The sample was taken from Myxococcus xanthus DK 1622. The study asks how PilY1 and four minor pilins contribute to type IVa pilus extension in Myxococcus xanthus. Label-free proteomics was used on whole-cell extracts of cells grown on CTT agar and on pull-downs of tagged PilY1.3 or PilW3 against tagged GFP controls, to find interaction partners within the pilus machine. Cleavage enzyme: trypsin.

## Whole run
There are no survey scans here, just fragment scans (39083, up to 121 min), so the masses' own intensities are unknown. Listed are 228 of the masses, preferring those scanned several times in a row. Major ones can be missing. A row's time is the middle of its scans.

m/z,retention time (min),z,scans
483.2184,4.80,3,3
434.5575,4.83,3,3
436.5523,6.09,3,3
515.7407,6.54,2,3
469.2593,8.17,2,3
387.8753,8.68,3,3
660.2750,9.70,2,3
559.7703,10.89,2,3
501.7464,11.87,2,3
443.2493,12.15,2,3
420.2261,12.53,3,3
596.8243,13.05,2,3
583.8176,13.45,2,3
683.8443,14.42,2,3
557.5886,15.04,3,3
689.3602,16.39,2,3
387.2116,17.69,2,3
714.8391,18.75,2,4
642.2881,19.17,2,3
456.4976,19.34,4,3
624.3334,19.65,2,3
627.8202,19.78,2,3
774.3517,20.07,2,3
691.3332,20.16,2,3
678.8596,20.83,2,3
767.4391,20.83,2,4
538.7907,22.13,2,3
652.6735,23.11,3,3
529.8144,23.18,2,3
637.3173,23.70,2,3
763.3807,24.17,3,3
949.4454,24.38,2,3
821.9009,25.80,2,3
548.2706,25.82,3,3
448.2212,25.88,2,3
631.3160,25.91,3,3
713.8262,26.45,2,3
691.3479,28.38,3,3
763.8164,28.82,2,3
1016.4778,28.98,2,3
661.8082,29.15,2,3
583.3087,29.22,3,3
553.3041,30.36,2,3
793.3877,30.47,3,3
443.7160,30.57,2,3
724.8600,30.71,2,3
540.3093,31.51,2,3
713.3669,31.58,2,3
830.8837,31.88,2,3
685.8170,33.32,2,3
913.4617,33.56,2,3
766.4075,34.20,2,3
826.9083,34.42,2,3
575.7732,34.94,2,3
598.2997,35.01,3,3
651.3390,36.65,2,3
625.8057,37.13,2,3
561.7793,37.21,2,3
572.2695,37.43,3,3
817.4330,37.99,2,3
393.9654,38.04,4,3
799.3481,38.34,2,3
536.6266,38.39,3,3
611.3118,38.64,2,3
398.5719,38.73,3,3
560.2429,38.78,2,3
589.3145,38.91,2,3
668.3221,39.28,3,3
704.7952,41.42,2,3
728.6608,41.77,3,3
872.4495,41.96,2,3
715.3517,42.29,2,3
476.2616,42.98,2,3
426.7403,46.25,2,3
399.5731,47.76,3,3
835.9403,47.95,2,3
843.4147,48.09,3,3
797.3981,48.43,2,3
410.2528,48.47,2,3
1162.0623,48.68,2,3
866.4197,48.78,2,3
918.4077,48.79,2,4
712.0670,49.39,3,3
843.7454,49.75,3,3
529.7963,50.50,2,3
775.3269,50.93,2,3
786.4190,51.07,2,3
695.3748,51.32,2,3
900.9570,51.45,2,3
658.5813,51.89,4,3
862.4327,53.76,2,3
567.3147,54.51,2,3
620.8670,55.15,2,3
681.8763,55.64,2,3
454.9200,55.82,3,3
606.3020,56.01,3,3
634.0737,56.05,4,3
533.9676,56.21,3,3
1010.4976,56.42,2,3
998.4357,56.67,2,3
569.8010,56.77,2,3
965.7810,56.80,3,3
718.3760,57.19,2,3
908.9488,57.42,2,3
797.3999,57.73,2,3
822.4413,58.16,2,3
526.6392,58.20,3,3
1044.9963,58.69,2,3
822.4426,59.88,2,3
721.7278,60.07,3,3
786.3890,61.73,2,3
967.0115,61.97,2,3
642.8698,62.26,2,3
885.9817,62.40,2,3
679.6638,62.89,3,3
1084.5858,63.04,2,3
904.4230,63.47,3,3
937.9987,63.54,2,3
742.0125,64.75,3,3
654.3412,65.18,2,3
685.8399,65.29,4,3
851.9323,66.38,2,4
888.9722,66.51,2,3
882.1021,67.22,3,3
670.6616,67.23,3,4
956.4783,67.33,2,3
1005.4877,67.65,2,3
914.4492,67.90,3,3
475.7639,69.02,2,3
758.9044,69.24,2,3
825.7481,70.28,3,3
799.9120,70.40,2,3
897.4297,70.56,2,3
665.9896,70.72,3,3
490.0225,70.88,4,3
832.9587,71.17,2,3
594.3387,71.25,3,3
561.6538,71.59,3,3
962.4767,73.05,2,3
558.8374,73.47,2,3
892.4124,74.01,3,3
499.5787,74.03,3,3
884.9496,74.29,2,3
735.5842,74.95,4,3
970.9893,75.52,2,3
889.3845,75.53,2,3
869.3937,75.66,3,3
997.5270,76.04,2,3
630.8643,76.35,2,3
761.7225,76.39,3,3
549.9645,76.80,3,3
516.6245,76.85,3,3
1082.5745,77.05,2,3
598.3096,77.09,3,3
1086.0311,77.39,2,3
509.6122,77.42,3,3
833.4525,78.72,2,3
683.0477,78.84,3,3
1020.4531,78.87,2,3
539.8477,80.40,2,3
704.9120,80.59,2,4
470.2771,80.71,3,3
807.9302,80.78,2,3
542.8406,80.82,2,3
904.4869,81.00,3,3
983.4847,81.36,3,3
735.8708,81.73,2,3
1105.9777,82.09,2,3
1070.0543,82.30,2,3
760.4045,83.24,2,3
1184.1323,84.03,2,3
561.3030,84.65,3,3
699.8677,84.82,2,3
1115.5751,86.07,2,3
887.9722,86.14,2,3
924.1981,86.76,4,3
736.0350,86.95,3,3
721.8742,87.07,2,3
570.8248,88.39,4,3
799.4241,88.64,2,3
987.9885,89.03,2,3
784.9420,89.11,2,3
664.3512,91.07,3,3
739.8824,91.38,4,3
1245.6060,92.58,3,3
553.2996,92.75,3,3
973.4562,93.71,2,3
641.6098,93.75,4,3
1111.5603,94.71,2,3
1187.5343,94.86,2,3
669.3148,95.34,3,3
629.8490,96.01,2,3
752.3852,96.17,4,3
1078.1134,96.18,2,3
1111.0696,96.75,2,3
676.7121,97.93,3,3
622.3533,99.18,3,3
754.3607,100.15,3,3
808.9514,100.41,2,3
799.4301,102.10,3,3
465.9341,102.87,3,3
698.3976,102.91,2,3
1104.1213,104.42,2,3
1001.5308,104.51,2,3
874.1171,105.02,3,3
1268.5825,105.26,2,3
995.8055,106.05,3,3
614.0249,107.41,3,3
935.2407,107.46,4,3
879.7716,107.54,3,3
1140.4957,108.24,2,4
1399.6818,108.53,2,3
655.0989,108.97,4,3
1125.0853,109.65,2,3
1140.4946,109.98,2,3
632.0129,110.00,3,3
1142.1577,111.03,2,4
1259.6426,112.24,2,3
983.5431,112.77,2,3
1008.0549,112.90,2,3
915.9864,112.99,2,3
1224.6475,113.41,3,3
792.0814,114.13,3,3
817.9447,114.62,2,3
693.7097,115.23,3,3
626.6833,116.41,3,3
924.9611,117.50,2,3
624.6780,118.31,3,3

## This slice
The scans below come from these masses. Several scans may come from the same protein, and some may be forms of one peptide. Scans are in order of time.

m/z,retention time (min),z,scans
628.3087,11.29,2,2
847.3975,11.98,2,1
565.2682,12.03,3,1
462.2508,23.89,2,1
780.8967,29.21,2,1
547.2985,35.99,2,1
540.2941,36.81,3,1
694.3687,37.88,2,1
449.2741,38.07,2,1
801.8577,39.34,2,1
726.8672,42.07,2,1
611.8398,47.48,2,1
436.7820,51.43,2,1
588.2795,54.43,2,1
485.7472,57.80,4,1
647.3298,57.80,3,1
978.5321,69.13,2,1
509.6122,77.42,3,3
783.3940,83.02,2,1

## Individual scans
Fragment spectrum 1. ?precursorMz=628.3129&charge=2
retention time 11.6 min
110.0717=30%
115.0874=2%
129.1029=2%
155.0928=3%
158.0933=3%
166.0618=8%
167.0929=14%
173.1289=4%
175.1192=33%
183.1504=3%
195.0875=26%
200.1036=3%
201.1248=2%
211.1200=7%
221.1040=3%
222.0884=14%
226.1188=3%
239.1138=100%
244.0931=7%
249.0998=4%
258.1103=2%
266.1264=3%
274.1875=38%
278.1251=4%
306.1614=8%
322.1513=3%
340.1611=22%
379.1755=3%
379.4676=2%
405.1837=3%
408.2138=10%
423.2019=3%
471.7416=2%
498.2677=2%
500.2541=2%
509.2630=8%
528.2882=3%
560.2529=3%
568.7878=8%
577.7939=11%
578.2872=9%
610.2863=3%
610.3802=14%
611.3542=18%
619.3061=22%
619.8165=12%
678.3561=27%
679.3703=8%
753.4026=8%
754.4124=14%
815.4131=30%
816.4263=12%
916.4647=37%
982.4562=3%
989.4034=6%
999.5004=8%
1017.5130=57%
Likeliest peptide: THTTHGFAEVR, very high, 99%
Matched peaks: 110.0717 = imm. H, 158.0933 = y1-NH3, 167.0929 = internal HG-CO, 175.1192 = y1, 195.0875 = internal HG, 211.1200 = a2, 221.1040 = b2-H2O, 239.1138 = b2, 274.1875 = y2, 322.1513 = b3-H2O, 340.1611 = b3, 408.2138 = y7++, 423.2019 = b4-H2O, 500.2541 = y9-H2O++, 509.2630 = y9++, 560.2529 = b5-H2O, 568.7878 = y10-H2O++, 577.7939 = y10++, 619.3061 = prec-H2O++, 678.3561 = y6, 815.4131 = y7, 916.4647 = y8, 999.5004 = y9-H2O, 1017.5130 = y9

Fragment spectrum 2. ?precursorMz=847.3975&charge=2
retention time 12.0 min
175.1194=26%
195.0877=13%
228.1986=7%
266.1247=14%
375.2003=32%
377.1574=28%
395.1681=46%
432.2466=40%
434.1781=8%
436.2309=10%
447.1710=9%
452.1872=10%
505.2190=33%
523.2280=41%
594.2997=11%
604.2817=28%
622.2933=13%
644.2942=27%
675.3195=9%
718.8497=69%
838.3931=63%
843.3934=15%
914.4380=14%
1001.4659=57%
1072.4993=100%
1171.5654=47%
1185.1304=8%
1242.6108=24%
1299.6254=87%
Likeliest peptide: EQHGAVASAAQGPDAER, very high, 99%
Matched peaks: 175.1194 = y1, 195.0877 = internal HG, 266.1247 = internal QH, 375.2003 = y3, 377.1574 = b3-H2O, 395.1681 = b3, 434.1781 = b4-H2O, 452.1872 = b4, 505.2190 = b5-H2O, 523.2280 = b5, 594.2997 = a6, 604.2817 = b6-H2O, 622.2933 = b6, 644.2942 = y6, 675.3195 = b7-H2O, 718.8497 = y15++, 838.3931 = prec-H2O++, 843.3934 = y8, 914.4380 = y9, 1001.4659 = y10, 1072.4993 = y11, 1171.5654 = y12, 1242.6108 = y13, 1299.6254 = y14

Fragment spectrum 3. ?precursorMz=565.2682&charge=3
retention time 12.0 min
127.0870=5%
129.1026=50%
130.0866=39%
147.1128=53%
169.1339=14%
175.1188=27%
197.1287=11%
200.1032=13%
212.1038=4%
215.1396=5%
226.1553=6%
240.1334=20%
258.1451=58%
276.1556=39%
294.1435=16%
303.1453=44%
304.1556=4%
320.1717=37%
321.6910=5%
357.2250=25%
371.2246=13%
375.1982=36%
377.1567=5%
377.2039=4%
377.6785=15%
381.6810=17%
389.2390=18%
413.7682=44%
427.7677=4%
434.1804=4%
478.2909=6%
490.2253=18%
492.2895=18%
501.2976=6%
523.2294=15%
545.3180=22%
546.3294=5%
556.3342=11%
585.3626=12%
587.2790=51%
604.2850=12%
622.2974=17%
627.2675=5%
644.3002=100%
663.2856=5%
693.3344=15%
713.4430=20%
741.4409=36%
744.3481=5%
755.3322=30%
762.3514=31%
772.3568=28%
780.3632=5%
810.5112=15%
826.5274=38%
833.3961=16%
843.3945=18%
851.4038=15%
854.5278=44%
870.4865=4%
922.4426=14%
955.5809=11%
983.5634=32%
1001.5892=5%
The same neutral mass as scan 2, in a different charge state and at about the same time. Shared peaks include that scan's b5, b6, y1, y3, y6 and y8.
Likeliest peptide: EQHGAVASAAQGPDAER, very high, 99%
Matched peaks: 175.1188 = y1, 240.1334 = internal VAS-H2O, 258.1451 = internal VAS, 294.1435 = y5++, 375.1982 = y3, 377.1567 = b3-H2O, 377.6785 = y7-H2O++, 381.6810 = b8-H2O++, 434.1804 = b4-H2O, 490.2253 = y4, 523.2294 = b5, 587.2790 = y5, 604.2850 = b6-H2O, 622.2974 = b6, 627.2675 = y6-NH3, 644.3002 = y6, 693.3344 = b7, 755.3322 = y7-NH3, 762.3514 = b8-H2O, 772.3568 = y7, 780.3632 = b8, 833.3961 = b9-H2O, 843.3945 = y8, 851.4038 = b9, 922.4426 = b10

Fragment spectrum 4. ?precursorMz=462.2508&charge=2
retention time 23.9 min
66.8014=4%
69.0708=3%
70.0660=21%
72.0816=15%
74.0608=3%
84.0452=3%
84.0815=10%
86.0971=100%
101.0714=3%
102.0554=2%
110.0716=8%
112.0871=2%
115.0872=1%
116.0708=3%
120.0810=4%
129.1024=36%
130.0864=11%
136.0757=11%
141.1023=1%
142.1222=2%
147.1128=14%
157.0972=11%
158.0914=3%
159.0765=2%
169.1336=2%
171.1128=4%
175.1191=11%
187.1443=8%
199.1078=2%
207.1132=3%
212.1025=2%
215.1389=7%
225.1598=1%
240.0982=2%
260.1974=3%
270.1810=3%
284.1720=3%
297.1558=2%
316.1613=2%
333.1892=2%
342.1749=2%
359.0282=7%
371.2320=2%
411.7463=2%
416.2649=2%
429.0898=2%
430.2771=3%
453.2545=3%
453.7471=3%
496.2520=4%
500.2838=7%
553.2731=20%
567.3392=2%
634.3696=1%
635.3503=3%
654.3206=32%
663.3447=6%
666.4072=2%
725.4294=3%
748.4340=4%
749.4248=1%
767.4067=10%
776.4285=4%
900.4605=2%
Likeliest peptide: GVITGYSAR, very high, 99%
Matched peaks: 72.0816 = imm. V, 74.0608 = imm. T, 86.0971 = imm. L/I, 112.0871 = imm. R-NH3, 129.1024 = a2, 136.0757 = imm. Y, 157.0972 = b2, 158.0914 = y1-NH3, 159.0765 = internal TG, 175.1191 = y1, 187.1443 = internal IT-CO, 215.1389 = internal IT, 270.1810 = b3, 316.1613 = y3-NH3, 333.1892 = y3, 371.2320 = b4, 496.2520 = y4, 553.2731 = y5, 654.3206 = y6, 767.4067 = y7

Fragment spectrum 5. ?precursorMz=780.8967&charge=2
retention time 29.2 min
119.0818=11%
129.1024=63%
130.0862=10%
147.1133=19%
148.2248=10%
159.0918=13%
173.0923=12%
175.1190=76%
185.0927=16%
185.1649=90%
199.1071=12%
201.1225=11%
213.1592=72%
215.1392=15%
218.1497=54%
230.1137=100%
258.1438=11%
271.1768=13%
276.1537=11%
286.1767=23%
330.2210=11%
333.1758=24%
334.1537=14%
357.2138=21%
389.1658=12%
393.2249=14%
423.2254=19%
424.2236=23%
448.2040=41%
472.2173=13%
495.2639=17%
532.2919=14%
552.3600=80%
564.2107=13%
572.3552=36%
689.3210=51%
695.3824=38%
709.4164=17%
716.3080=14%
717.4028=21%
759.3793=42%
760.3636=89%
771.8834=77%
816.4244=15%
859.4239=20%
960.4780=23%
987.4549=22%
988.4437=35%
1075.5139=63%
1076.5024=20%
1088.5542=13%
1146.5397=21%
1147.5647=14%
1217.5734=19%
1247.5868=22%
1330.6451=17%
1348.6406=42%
Likeliest peptide: unassigned

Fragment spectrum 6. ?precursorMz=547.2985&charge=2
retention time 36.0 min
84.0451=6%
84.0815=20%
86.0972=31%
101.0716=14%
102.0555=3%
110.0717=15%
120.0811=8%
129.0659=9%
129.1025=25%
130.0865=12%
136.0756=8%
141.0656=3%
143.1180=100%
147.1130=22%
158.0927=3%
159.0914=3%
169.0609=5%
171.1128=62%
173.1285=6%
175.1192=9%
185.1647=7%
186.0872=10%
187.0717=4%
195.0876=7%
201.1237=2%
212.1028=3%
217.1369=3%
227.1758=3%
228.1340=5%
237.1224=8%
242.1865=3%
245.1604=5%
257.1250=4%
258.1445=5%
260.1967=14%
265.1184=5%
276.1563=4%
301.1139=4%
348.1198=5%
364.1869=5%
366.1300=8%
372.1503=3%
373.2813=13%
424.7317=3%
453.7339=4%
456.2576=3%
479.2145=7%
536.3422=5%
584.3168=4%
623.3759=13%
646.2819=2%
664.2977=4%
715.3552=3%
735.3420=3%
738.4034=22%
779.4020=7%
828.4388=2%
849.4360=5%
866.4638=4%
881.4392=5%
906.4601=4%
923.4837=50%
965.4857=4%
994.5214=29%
Likeliest peptide: VAGQDSYLLK, very high, 99%
Matched peaks: 84.0451 = imm. Q-NH3, 84.0815 = imm. K-NH3, 86.0972 = imm. L/I, 101.0716 = imm. Q, 129.0659 = internal AG, 129.1025 = y1-H2O, 130.0865 = y1-NH3, 136.0756 = imm. Y, 143.1180 = a2, 147.1130 = y1, 158.0927 = internal GQ-CO, 171.1128 = b2, 186.0872 = internal GQ, 227.1758 = internal LL, 228.1340 = b3, 242.1865 = y2-H2O, 257.1250 = internal AGQ, 260.1967 = y2, 301.1139 = internal GQD, 348.1198 = internal DSY-H2O, 364.1869 = internal SYL, 366.1300 = internal DSY, 372.1503 = internal AGQD, 373.2813 = y3, 424.7317 = y7-H2O++, 453.7339 = y8-NH3++, 479.2145 = internal DSYL, 536.3422 = y4, 623.3759 = y5, 738.4034 = y6, 849.4360 = y7-NH3, 866.4638 = y7, 906.4601 = y8-NH3, 923.4837 = y8, 994.5214 = y9

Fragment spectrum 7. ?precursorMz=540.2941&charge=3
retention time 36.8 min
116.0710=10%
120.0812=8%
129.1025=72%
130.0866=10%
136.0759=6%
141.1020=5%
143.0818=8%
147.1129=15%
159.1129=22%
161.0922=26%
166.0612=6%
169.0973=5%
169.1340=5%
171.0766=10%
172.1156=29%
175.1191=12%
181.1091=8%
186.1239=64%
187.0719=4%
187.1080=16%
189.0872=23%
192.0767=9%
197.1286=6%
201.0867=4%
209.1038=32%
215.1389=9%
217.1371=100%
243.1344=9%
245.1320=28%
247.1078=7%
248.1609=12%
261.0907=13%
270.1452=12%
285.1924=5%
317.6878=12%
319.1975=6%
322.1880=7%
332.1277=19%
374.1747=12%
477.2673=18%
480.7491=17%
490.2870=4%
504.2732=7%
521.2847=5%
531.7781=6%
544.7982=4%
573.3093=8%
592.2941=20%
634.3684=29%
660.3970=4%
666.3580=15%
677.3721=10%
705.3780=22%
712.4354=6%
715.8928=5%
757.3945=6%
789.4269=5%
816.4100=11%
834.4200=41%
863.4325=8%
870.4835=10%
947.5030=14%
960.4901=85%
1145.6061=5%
Likeliest peptide: TSVSVGKPGEGVQFAR, high, 90%
Matched peaks: 120.0812 = imm. F, 161.0922 = a2, 171.0766 = b2-H2O, 175.1191 = y1, 189.0872 = b2, 270.1452 = b3-H2O, 285.1924 = internal VGK, 480.7491 = y9++, 521.2847 = y4, 544.7982 = y10++, 573.3093 = y11++, 666.3580 = y13++, 677.3721 = y6, 715.8928 = y14++, 863.4325 = y8, 960.4901 = y9, 1145.6061 = y11
Apparently also in the isolation window: MLELDGTATK, charge 2, m/z 539.78; its peaks: 147.1129 = y1, 245.1320 = b2, 248.1609 = y2, 319.1975 = y3, 374.1747 = b3, 477.2673 = y5, 592.2941 = y6, 705.3780 = y7, 834.4200 = y8, 947.5030 = y9

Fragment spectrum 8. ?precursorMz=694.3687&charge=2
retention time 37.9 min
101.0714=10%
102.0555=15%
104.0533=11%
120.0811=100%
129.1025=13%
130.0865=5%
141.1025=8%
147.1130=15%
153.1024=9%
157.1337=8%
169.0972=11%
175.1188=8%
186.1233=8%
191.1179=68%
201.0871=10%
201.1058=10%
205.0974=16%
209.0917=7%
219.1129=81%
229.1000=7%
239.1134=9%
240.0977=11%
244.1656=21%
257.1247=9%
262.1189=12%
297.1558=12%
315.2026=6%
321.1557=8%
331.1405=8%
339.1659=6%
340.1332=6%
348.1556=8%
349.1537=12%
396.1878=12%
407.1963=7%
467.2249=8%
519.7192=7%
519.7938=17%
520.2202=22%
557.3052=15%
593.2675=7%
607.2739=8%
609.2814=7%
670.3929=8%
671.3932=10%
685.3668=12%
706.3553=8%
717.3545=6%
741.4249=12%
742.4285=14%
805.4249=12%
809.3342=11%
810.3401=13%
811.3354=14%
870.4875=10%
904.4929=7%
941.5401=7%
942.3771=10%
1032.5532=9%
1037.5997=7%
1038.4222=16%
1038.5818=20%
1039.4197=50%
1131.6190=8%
Likeliest peptide: QQVGAVVLC[Carbamidomethyl]GGTAK, high, 90%
Matched peaks: 101.0714 = a1, 129.1025 = y1-H2O, 130.0865 = y1-NH3, 147.1130 = y1, 239.1134 = b2-H2O, 240.0977 = b2-NH3, 257.1247 = b2, 339.1659 = b3-NH3, 396.1878 = b4-NH3, 467.2249 = b5-NH3, 557.3052 = y12-H2O++, 593.2675 = y6, 685.3668 = prec-H2O++, 706.3553 = y7, 805.4249 = y8, 904.4929 = y9, 1032.5532 = y11, 1131.6190 = y12
Apparently also in the isolation window: FGGSPAQALGGQAPK, charge 2, m/z 693.36; its peaks: 205.0974 = b2, 244.1656 = y2, 262.1189 = b3, 315.2026 = y3, 349.1537 = b4, 670.3929 = y7, 741.4249 = y8

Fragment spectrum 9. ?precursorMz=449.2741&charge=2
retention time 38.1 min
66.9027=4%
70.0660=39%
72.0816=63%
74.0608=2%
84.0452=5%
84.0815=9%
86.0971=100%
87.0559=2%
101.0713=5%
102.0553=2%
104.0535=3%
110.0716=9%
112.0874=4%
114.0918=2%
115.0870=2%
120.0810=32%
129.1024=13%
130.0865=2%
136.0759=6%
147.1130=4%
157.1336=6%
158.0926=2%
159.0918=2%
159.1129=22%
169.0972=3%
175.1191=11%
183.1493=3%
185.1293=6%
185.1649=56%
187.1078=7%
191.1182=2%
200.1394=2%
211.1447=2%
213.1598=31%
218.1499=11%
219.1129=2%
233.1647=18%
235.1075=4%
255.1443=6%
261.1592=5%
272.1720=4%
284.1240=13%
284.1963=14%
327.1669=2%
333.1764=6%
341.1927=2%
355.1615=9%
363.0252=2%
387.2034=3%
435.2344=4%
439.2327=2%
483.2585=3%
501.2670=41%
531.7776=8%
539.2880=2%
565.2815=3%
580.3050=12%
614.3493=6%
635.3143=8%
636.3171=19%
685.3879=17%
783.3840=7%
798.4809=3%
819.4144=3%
Likeliest peptide: VLALPADAK, very high, 99%
Matched peaks: 70.0660 = imm. P, 72.0816 = imm. V, 84.0815 = imm. K-NH3, 86.0971 = imm. L/I, 129.1024 = y1-H2O, 130.0865 = y1-NH3, 147.1130 = y1, 157.1336 = internal LA-CO, 169.0972 = internal PA, 183.1493 = internal LP-CO, 185.1293 = internal LA, 185.1649 = a2, 200.1394 = y2-H2O, 211.1447 = internal LP, 213.1598 = b2, 218.1499 = y2, 284.1240 = internal PAD, 284.1963 = b3, 333.1764 = y3, 355.1615 = internal PADA, 483.2585 = y5-H2O, 501.2670 = y5, 614.3493 = y6, 685.3879 = y7

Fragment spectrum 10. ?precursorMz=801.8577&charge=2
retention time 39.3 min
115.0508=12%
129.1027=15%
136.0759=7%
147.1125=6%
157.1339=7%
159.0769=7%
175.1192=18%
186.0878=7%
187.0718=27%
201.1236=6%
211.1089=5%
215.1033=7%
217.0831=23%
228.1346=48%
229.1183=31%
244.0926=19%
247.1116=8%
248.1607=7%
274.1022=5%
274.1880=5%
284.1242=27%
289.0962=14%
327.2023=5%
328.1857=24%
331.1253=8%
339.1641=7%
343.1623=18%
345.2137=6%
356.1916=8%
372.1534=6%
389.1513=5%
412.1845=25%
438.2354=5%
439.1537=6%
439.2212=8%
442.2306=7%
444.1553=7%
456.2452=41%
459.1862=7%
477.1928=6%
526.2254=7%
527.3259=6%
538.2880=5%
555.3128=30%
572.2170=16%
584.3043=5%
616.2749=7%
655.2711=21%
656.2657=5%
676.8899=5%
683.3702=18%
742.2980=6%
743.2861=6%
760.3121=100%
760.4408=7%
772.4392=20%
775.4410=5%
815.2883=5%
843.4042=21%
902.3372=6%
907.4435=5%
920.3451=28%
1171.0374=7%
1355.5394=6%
Likeliest peptide: LDVQVQC[Carbamidomethyl]PGEQGGES, very high, 99%
Matched peaks: 115.0508 = internal GG, 159.0769 = internal GE-CO, 186.0878 = internal QG, 187.0718 = internal GE, 201.1236 = a2, 211.1089 = b2-H2O, 215.1033 = internal DV, 217.0831 = y2-H2O, 228.1346 = internal VQ, 229.1183 = b2, 244.0926 = internal GGE, 274.1022 = y3-H2O, 284.1242 = internal PGE, 289.0962 = internal QC[Carbamidomethyl], 327.2023 = internal VQV, 328.1857 = b3, 331.1253 = y4-H2O, 343.1623 = internal DVQ, 356.1916 = internal QVQ, 372.1534 = internal GEQG, 412.1845 = internal PGEQ, 438.2354 = b4-H2O, 439.2212 = b4-NH3, 442.2306 = internal DVQV, 444.1553 = internal C[Carbamidomethyl]PGE, 456.2452 = b4, 459.1862 = y5-H2O, 477.1928 = y5, 526.2254 = internal PGEQGG, 538.2880 = b5-NH3, 555.3128 = b5, 683.3702 = b6, 742.2980 = y8-H2O, 743.2861 = y8-NH3, 760.3121 = y8, 843.4042 = b7, 902.3372 = y9-H2O, 920.3451 = y9

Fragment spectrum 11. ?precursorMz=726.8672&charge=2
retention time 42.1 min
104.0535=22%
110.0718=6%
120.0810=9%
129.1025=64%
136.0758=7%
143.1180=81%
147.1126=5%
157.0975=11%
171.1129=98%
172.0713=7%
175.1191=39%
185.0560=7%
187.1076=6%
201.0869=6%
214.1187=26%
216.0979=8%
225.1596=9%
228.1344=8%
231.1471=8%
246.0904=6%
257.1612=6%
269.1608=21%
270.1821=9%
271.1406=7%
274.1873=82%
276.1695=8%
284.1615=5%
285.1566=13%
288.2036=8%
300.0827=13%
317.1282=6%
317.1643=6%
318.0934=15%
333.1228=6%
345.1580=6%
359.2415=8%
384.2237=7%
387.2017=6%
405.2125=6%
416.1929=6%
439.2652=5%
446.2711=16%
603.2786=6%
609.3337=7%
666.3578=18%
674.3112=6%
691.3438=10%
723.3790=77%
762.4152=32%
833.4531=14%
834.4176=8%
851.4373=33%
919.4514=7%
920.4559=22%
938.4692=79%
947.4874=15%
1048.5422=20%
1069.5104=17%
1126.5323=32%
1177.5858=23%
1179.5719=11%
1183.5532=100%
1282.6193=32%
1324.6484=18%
Likeliest peptide: AVVGGMSQGGYSALR, very high, 99%
Matched peaks: 104.0535 = imm. M, 129.1025 = internal VG-CO, 136.0758 = imm. Y, 143.1180 = a2, 157.0975 = internal VG, 171.1129 = b2, 175.1191 = y1, 214.1187 = internal VGG, 216.0979 = internal SQ, 246.0904 = internal GGM, 270.1821 = b3, 288.2036 = y2, 333.1228 = internal GGMS, 345.1580 = internal VGGM, 359.2415 = y3, 384.2237 = b5, 446.2711 = y4, 609.3337 = y5, 666.3578 = y6, 691.3438 = y14++, 723.3790 = y7, 834.4176 = y8-NH3, 851.4373 = y8, 920.4559 = y9-H2O, 938.4692 = y9, 1069.5104 = y10, 1126.5323 = y11, 1183.5532 = y12, 1282.6193 = y13

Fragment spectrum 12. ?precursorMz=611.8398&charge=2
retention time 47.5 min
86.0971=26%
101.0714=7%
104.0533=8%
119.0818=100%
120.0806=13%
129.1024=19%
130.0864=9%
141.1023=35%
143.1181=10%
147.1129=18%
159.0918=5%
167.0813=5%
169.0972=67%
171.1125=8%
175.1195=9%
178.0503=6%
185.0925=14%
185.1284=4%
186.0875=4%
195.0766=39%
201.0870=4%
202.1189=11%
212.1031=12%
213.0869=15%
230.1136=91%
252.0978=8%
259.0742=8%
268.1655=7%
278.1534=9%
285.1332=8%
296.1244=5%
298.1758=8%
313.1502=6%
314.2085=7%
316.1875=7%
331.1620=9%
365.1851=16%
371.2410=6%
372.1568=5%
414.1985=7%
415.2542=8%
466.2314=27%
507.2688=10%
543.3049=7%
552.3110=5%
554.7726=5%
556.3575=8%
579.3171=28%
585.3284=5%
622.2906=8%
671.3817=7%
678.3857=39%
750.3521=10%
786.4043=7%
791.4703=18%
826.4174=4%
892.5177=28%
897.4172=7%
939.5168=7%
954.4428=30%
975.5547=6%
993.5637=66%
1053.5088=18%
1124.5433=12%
Likeliest peptide: TQTTIVLTSMK, very high, 99%
Matched peaks: 86.0971 = imm. L/I, 101.0714 = imm. Q, 104.0533 = imm. M, 129.1024 = y1-H2O, 130.0864 = y1-NH3, 147.1129 = y1, 202.1189 = a2, 212.1031 = b2-H2O, 213.0869 = b2-NH3, 230.1136 = b2, 278.1534 = y2, 298.1758 = internal TTI-H2O, 313.1502 = b3-H2O, 314.2085 = internal TIV, 316.1875 = internal TTI, 331.1620 = b3, 365.1851 = y3, 414.1985 = b4-H2O, 415.2542 = internal TTIV, 466.2314 = y4, 552.3110 = y10-H2O++, 579.3171 = y5, 678.3857 = y6, 791.4703 = y7, 892.5177 = y8, 975.5547 = y9-H2O, 993.5637 = y9

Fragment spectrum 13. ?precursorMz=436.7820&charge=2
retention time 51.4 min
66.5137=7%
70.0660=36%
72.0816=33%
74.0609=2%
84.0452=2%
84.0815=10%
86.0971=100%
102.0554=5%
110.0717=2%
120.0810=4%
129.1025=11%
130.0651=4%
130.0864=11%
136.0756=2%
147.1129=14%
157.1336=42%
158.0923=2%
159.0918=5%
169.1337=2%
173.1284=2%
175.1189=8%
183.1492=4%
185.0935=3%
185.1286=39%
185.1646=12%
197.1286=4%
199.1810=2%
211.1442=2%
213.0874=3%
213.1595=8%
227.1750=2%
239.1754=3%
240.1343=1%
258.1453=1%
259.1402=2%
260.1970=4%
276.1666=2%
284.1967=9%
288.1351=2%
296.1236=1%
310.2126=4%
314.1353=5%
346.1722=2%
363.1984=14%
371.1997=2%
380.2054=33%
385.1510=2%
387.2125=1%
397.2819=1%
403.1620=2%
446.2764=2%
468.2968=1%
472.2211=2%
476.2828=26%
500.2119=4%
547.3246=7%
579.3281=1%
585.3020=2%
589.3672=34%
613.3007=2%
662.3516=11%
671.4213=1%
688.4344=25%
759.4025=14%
Likeliest peptide: ALVLLSTR, very high, 99%
Matched peaks: 72.0816 = imm. V, 74.0609 = imm. T, 86.0971 = imm. L/I, 157.1336 = a2, 158.0923 = y1-NH3, 175.1189 = y1, 185.1286 = b2, 185.1646 = internal LV-CO, 199.1810 = internal LL-CO, 213.1595 = internal LV, 227.1750 = internal LL, 259.1402 = y2-NH3, 276.1666 = y2, 284.1967 = b3, 346.1722 = y3-NH3, 363.1984 = y3, 397.2819 = b4, 476.2828 = y4, 589.3672 = y5, 688.4344 = y6

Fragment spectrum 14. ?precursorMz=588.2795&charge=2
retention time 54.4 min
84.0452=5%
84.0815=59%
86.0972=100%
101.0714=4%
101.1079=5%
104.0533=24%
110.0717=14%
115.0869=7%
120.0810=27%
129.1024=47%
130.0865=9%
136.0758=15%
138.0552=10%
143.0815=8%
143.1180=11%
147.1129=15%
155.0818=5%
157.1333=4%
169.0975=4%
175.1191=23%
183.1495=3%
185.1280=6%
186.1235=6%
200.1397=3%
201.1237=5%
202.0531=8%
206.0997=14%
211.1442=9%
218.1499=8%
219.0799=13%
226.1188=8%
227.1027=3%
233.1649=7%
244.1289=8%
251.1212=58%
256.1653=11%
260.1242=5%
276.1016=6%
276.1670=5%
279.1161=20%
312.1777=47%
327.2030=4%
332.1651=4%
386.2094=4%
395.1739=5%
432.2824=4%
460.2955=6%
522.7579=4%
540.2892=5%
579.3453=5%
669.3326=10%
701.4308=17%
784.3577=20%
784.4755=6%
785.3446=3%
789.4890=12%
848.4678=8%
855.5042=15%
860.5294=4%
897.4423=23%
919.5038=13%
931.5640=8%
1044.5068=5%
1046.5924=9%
Likeliest peptide: MFLDELDHR, very high, 99%
Matched peaks: 84.0452 = imm. E-H2O, 86.0972 = imm. L/I, 104.0533 = imm. M, 110.0717 = imm. H, 120.0810 = imm. F, 175.1191 = y1, 251.1212 = a2, 279.1161 = b2, 312.1777 = y2, 522.7579 = y8++, 540.2892 = y4, 669.3326 = y5, 784.3577 = y6, 897.4423 = y7, 1044.5068 = y8
Apparently also in the isolation window: AAIAM[Oxidation]IQALTR, charge 2, m/z 587.83; its peaks: 143.0815 = b2, 256.1653 = b3, 276.1670 = y2, 327.2030 = b4, 701.4308 = y6, 848.4678 = y7, 919.5038 = y8

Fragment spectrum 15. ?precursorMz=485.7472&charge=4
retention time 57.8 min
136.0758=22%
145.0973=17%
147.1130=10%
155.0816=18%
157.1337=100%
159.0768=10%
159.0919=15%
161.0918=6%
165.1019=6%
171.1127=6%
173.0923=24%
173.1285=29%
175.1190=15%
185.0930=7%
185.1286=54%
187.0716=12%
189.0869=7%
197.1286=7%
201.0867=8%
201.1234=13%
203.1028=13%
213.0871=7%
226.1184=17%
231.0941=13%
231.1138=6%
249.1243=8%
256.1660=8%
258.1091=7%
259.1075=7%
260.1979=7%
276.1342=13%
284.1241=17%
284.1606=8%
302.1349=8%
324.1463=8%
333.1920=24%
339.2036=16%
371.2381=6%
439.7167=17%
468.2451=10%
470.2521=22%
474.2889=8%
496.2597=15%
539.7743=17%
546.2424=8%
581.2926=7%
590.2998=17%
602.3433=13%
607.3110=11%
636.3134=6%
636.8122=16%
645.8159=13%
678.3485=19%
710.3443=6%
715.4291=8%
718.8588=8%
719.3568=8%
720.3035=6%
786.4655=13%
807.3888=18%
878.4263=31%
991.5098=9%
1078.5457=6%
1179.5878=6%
Likeliest peptide: ALATEFQTSLAEAHHWK, very high, 99%
Matched peaks: 145.0973 = internal AT-CO, 147.1130 = y1, 155.0816 = internal AT-H2O, 157.1337 = a2, 159.0919 = imm. W, 161.0918 = internal TS-CO, 173.0923 = internal AT, 173.1285 = internal SL-CO, 185.1286 = b2, 189.0869 = internal TS, 201.0867 = internal AE, 201.1234 = internal SL, 256.1660 = b3, 276.1342 = internal FQ, 284.1241 = internal ATE-H2O, 302.1349 = internal ATE, 324.1463 = internal HW, 333.1920 = y2, 339.2036 = b4-H2O, 439.7167 = y7++, 468.2451 = b5-H2O, 470.2521 = y3, 496.2597 = y8++, 539.7743 = y9++, 581.2926 = y10-H2O++, 590.2998 = y10++, 607.3110 = y4, 645.8159 = y11-NH3++, 678.3485 = y5, 718.8588 = y12-H2O++, 719.3568 = y12-NH3++, 807.3888 = y6, 878.4263 = y7, 991.5098 = y8, 1078.5457 = y9, 1179.5878 = y10

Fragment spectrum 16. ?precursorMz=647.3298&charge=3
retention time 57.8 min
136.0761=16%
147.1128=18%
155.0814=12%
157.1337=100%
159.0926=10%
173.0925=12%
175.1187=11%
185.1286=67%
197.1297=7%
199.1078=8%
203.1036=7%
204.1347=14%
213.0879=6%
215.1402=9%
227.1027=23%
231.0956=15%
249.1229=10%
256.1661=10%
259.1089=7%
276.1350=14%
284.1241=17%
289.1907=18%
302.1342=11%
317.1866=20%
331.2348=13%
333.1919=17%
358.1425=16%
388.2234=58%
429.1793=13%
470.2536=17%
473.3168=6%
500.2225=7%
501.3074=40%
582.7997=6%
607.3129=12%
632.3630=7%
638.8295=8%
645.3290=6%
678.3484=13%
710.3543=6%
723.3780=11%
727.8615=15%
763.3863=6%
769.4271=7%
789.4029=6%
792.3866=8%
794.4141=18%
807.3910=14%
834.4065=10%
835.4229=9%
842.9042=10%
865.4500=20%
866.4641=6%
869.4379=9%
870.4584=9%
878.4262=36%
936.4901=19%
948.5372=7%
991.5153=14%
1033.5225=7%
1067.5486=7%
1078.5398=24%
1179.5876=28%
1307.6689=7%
The same neutral mass as scan 15, in a different charge state and at about the same time. Recurring here: scan 15's y3, y4, y5, y6, y7, y8, y9 and y10.
Likeliest peptide: ALATEFQTSLAEAHHWK, very high, 99%
Matched peaks: 147.1128 = y1, 155.0814 = internal AT-H2O, 157.1337 = a2, 159.0926 = imm. W, 173.0925 = internal AT, 185.1286 = b2, 203.1036 = internal TE-CO, 213.0879 = internal TE-H2O, 231.0956 = internal TE, 256.1661 = b3, 276.1350 = internal FQ, 284.1241 = internal ATE-H2O, 302.1342 = internal ATE, 333.1919 = y2, 470.2536 = y3, 607.3129 = y4, 645.3290 = y11-H2O++, 678.3484 = y5, 727.8615 = y12++, 792.3866 = y13++, 807.3910 = y6, 834.4065 = y14-NH3++, 842.9042 = y14++, 878.4262 = y7, 991.5153 = y8, 1078.5398 = y9, 1179.5876 = y10, 1307.6689 = y11

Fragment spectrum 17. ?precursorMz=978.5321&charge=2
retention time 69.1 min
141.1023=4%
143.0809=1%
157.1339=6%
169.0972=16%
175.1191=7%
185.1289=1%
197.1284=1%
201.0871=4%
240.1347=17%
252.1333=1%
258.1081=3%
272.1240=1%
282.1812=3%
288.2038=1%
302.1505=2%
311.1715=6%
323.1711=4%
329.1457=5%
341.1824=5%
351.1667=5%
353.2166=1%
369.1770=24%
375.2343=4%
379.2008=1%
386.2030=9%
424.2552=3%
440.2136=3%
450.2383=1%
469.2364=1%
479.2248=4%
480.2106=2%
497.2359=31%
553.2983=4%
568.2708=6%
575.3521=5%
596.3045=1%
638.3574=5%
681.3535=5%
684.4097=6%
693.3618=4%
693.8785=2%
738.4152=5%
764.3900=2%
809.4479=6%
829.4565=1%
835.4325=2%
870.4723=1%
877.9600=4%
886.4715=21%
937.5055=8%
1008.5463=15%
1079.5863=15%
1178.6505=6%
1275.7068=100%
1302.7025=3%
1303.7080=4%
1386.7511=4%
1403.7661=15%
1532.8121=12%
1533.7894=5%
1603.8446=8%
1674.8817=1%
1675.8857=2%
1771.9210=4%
Likeliest peptide: AIPAAEQPVAAQAYSLSLR, very high, 99%
Matched peaks: 141.1023 = internal PA-CO, 143.0809 = internal AA, 157.1339 = a2, 169.0972 = internal PA, 175.1191 = y1, 185.1289 = b2, 197.1284 = internal PV, 201.0871 = internal AE, 240.1347 = internal PAA, 258.1081 = internal EQ, 272.1240 = internal AAE, 282.1812 = b3, 288.2038 = y2, 329.1457 = internal AEQ, 353.2166 = b4, 369.1770 = internal PAAE, 375.2343 = y3, 424.2552 = b5, 497.2359 = internal PAAEQ, 553.2983 = b6, 575.3521 = y5, 638.3574 = y12++, 681.3535 = b7, 693.8785 = y13-NH3++, 738.4152 = y6, 809.4479 = y7, 877.9600 = y17-NH3++, 886.4715 = y17++, 937.5055 = y8, 1008.5463 = y9, 1079.5863 = y10, 1178.6505 = y11, 1275.7068 = y12, 1403.7661 = y13, 1532.8121 = y14, 1603.8446 = y15, 1674.8817 = y16, 1675.8857 = y16 isotope, 1771.9210 = y17

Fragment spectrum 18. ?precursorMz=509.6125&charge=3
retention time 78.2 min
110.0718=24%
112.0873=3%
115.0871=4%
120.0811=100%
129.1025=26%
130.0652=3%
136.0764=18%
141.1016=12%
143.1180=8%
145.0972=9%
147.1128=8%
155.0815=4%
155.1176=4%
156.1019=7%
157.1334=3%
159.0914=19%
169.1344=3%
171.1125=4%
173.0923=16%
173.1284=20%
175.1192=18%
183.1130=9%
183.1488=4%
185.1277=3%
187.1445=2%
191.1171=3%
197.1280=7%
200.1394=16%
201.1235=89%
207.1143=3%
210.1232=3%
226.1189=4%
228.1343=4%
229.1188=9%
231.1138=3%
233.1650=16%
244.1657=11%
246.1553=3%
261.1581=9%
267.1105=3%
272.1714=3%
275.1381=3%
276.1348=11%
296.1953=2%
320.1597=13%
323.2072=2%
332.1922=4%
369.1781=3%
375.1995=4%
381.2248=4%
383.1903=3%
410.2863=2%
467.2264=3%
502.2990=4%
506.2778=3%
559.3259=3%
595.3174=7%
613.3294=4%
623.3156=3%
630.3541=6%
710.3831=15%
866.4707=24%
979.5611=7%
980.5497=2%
Likeliest peptide: DITAFIGVSIEHPK, very high, 99%
Matched peaks: 110.0718 = imm. H, 120.0811 = imm. F, 129.1025 = y1-H2O, 143.1180 = internal IG-CO, 145.0972 = internal TA-CO, 147.1128 = y1, 155.0815 = internal TA-H2O, 171.1125 = internal IG, 173.0923 = internal TA, 191.1171 = y3++, 201.1235 = a2, 229.1188 = b2, 233.1650 = internal FI-CO, 244.1657 = y2, 261.1581 = internal FI, 267.1105 = internal EH, 320.1597 = internal TAF, 381.2248 = y3, 383.1903 = b4-H2O, 467.2264 = internal SIEH, 710.3831 = y6, 866.4707 = y8, 979.5611 = y9

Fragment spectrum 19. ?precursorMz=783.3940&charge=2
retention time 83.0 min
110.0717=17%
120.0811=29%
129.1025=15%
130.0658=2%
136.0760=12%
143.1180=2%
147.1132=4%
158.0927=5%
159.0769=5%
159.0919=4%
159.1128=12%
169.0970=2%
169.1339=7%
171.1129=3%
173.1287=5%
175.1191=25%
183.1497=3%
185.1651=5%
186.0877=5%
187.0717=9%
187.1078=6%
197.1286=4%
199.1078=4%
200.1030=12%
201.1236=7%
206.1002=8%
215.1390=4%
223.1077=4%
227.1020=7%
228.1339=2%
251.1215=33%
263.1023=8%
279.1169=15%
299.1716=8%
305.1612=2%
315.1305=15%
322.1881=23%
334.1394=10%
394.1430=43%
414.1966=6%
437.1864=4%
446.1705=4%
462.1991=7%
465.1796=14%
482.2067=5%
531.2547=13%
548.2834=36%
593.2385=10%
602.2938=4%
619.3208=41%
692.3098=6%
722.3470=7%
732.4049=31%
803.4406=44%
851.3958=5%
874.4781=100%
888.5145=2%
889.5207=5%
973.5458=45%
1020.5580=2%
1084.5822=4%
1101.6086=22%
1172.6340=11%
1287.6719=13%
Likeliest peptide: MFDAQVAALAPEFR, very high, 99%
Matched peaks: 120.0811 = imm. F, 143.1180 = internal VA-CO, 158.0927 = y1-NH3, 159.0769 = internal DA-CO, 169.0970 = internal AP, 171.1129 = internal VA, 175.1191 = y1, 187.0717 = internal DA, 199.1078 = internal PE-CO, 200.1030 = internal AQ, 227.1020 = internal PE, 228.1339 = internal QV, 251.1215 = a2, 263.1023 = internal FD, 279.1169 = b2, 299.1716 = internal AQV, 305.1612 = y2-NH3, 315.1305 = internal DAQ, 322.1881 = y2, 334.1394 = internal FDA, 394.1430 = b3, 414.1966 = internal DAQV, 437.1864 = a4, 462.1991 = internal FDAQ, 465.1796 = b4, 531.2547 = y4-NH3, 548.2834 = y4, 593.2385 = b5, 602.2938 = y5-NH3, 619.3208 = y5, 692.3098 = b6, 732.4049 = y6, 803.4406 = y7, 874.4781 = y8, 973.5458 = y9, 1084.5822 = y10-NH3, 1101.6086 = y10, 1172.6340 = y11, 1287.6719 = y12

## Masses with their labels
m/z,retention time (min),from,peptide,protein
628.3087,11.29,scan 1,THTTHGFAEVR,General secretion pathway protein L (Q1D9F0)
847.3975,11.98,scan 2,EQHGAVASAAQGPDAER,General secretion pathway protein L (Q1D9F0)
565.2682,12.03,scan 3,EQHGAVASAAQGPDAER,General secretion pathway protein L (Q1D9F0)
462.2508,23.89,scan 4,GVITGYSAR,"Transcriptional regulator, AsnC family (Q1DFS8)"
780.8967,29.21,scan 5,unassigned,-
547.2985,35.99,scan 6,VAGQDSYLLK,"Transcriptional regulator, AsnC family (Q1DFS8)"
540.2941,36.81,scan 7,TSVSVGKPGEGVQFAR,General secretion pathway protein L (Q1D9F0)
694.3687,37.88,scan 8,QQVGAVVLC[Carbamidomethyl]GGTAK,General secretion pathway protein L (Q1D9F0)
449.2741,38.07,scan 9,VLALPADAK,General secretion pathway protein L (Q1D9F0)
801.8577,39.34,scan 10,LDVQVQC[Carbamidomethyl]PGEQGGES,General secretion pathway protein L (Q1D9F0)
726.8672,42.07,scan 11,AVVGGMSQGGYSALR,"Hydrolase, alpha/beta fold family (Q1DCJ1)"
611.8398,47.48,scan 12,TQTTIVLTSMK,"Transcriptional regulator, AsnC family (Q1DFS8)"
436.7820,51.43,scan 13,ALVLLSTR,"Hydrolase, alpha/beta fold family (Q1DCJ1)"
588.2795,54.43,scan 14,MFLDELDHR,"Transcriptional regulator, AsnC family (Q1DFS8)"
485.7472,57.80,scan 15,ALATEFQTSLAEAHHWK,General secretion pathway protein L (Q1D9F0)
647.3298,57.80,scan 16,ALATEFQTSLAEAHHWK,General secretion pathway protein L (Q1D9F0)
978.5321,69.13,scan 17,AIPAAEQPVAAQAYSLSLR,General secretion pathway protein L (Q1D9F0)
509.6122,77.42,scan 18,DITAFIGVSIEHPK,"Transcriptional regulator, AsnC family (Q1DFS8)"
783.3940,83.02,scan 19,MFDAQVAALAPEFR,"Hydrolase, alpha/beta fold family (Q1DCJ1)"

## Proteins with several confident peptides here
- Scans 1, 2, 3, 7, 8, 9, 10, 15, 16 and 17: 8 peptides of General secretion pathway protein L (MXAN_2504, Q1D9F0). These scans cover residues 25-35, 193-208, 220-253, 282-295, 313-340 and 519-533 of its 533 residues.
- Scans 4, 6, 12, 14 and 18: 5 peptides of Transcriptional regulator, AsnC family (MXAN_0213, Q1DFS8). These scans cover residues 1-9, 47-55, 64-77, 98-107 and 133-143 of its 158 residues.
- Scans 11, 13 and 19: 3 peptides of Hydrolase, alpha/beta fold family (MXAN_1375, Q1DCJ1). These scans cover residues 41-54, 94-108 and 119-126 of its 267 residues.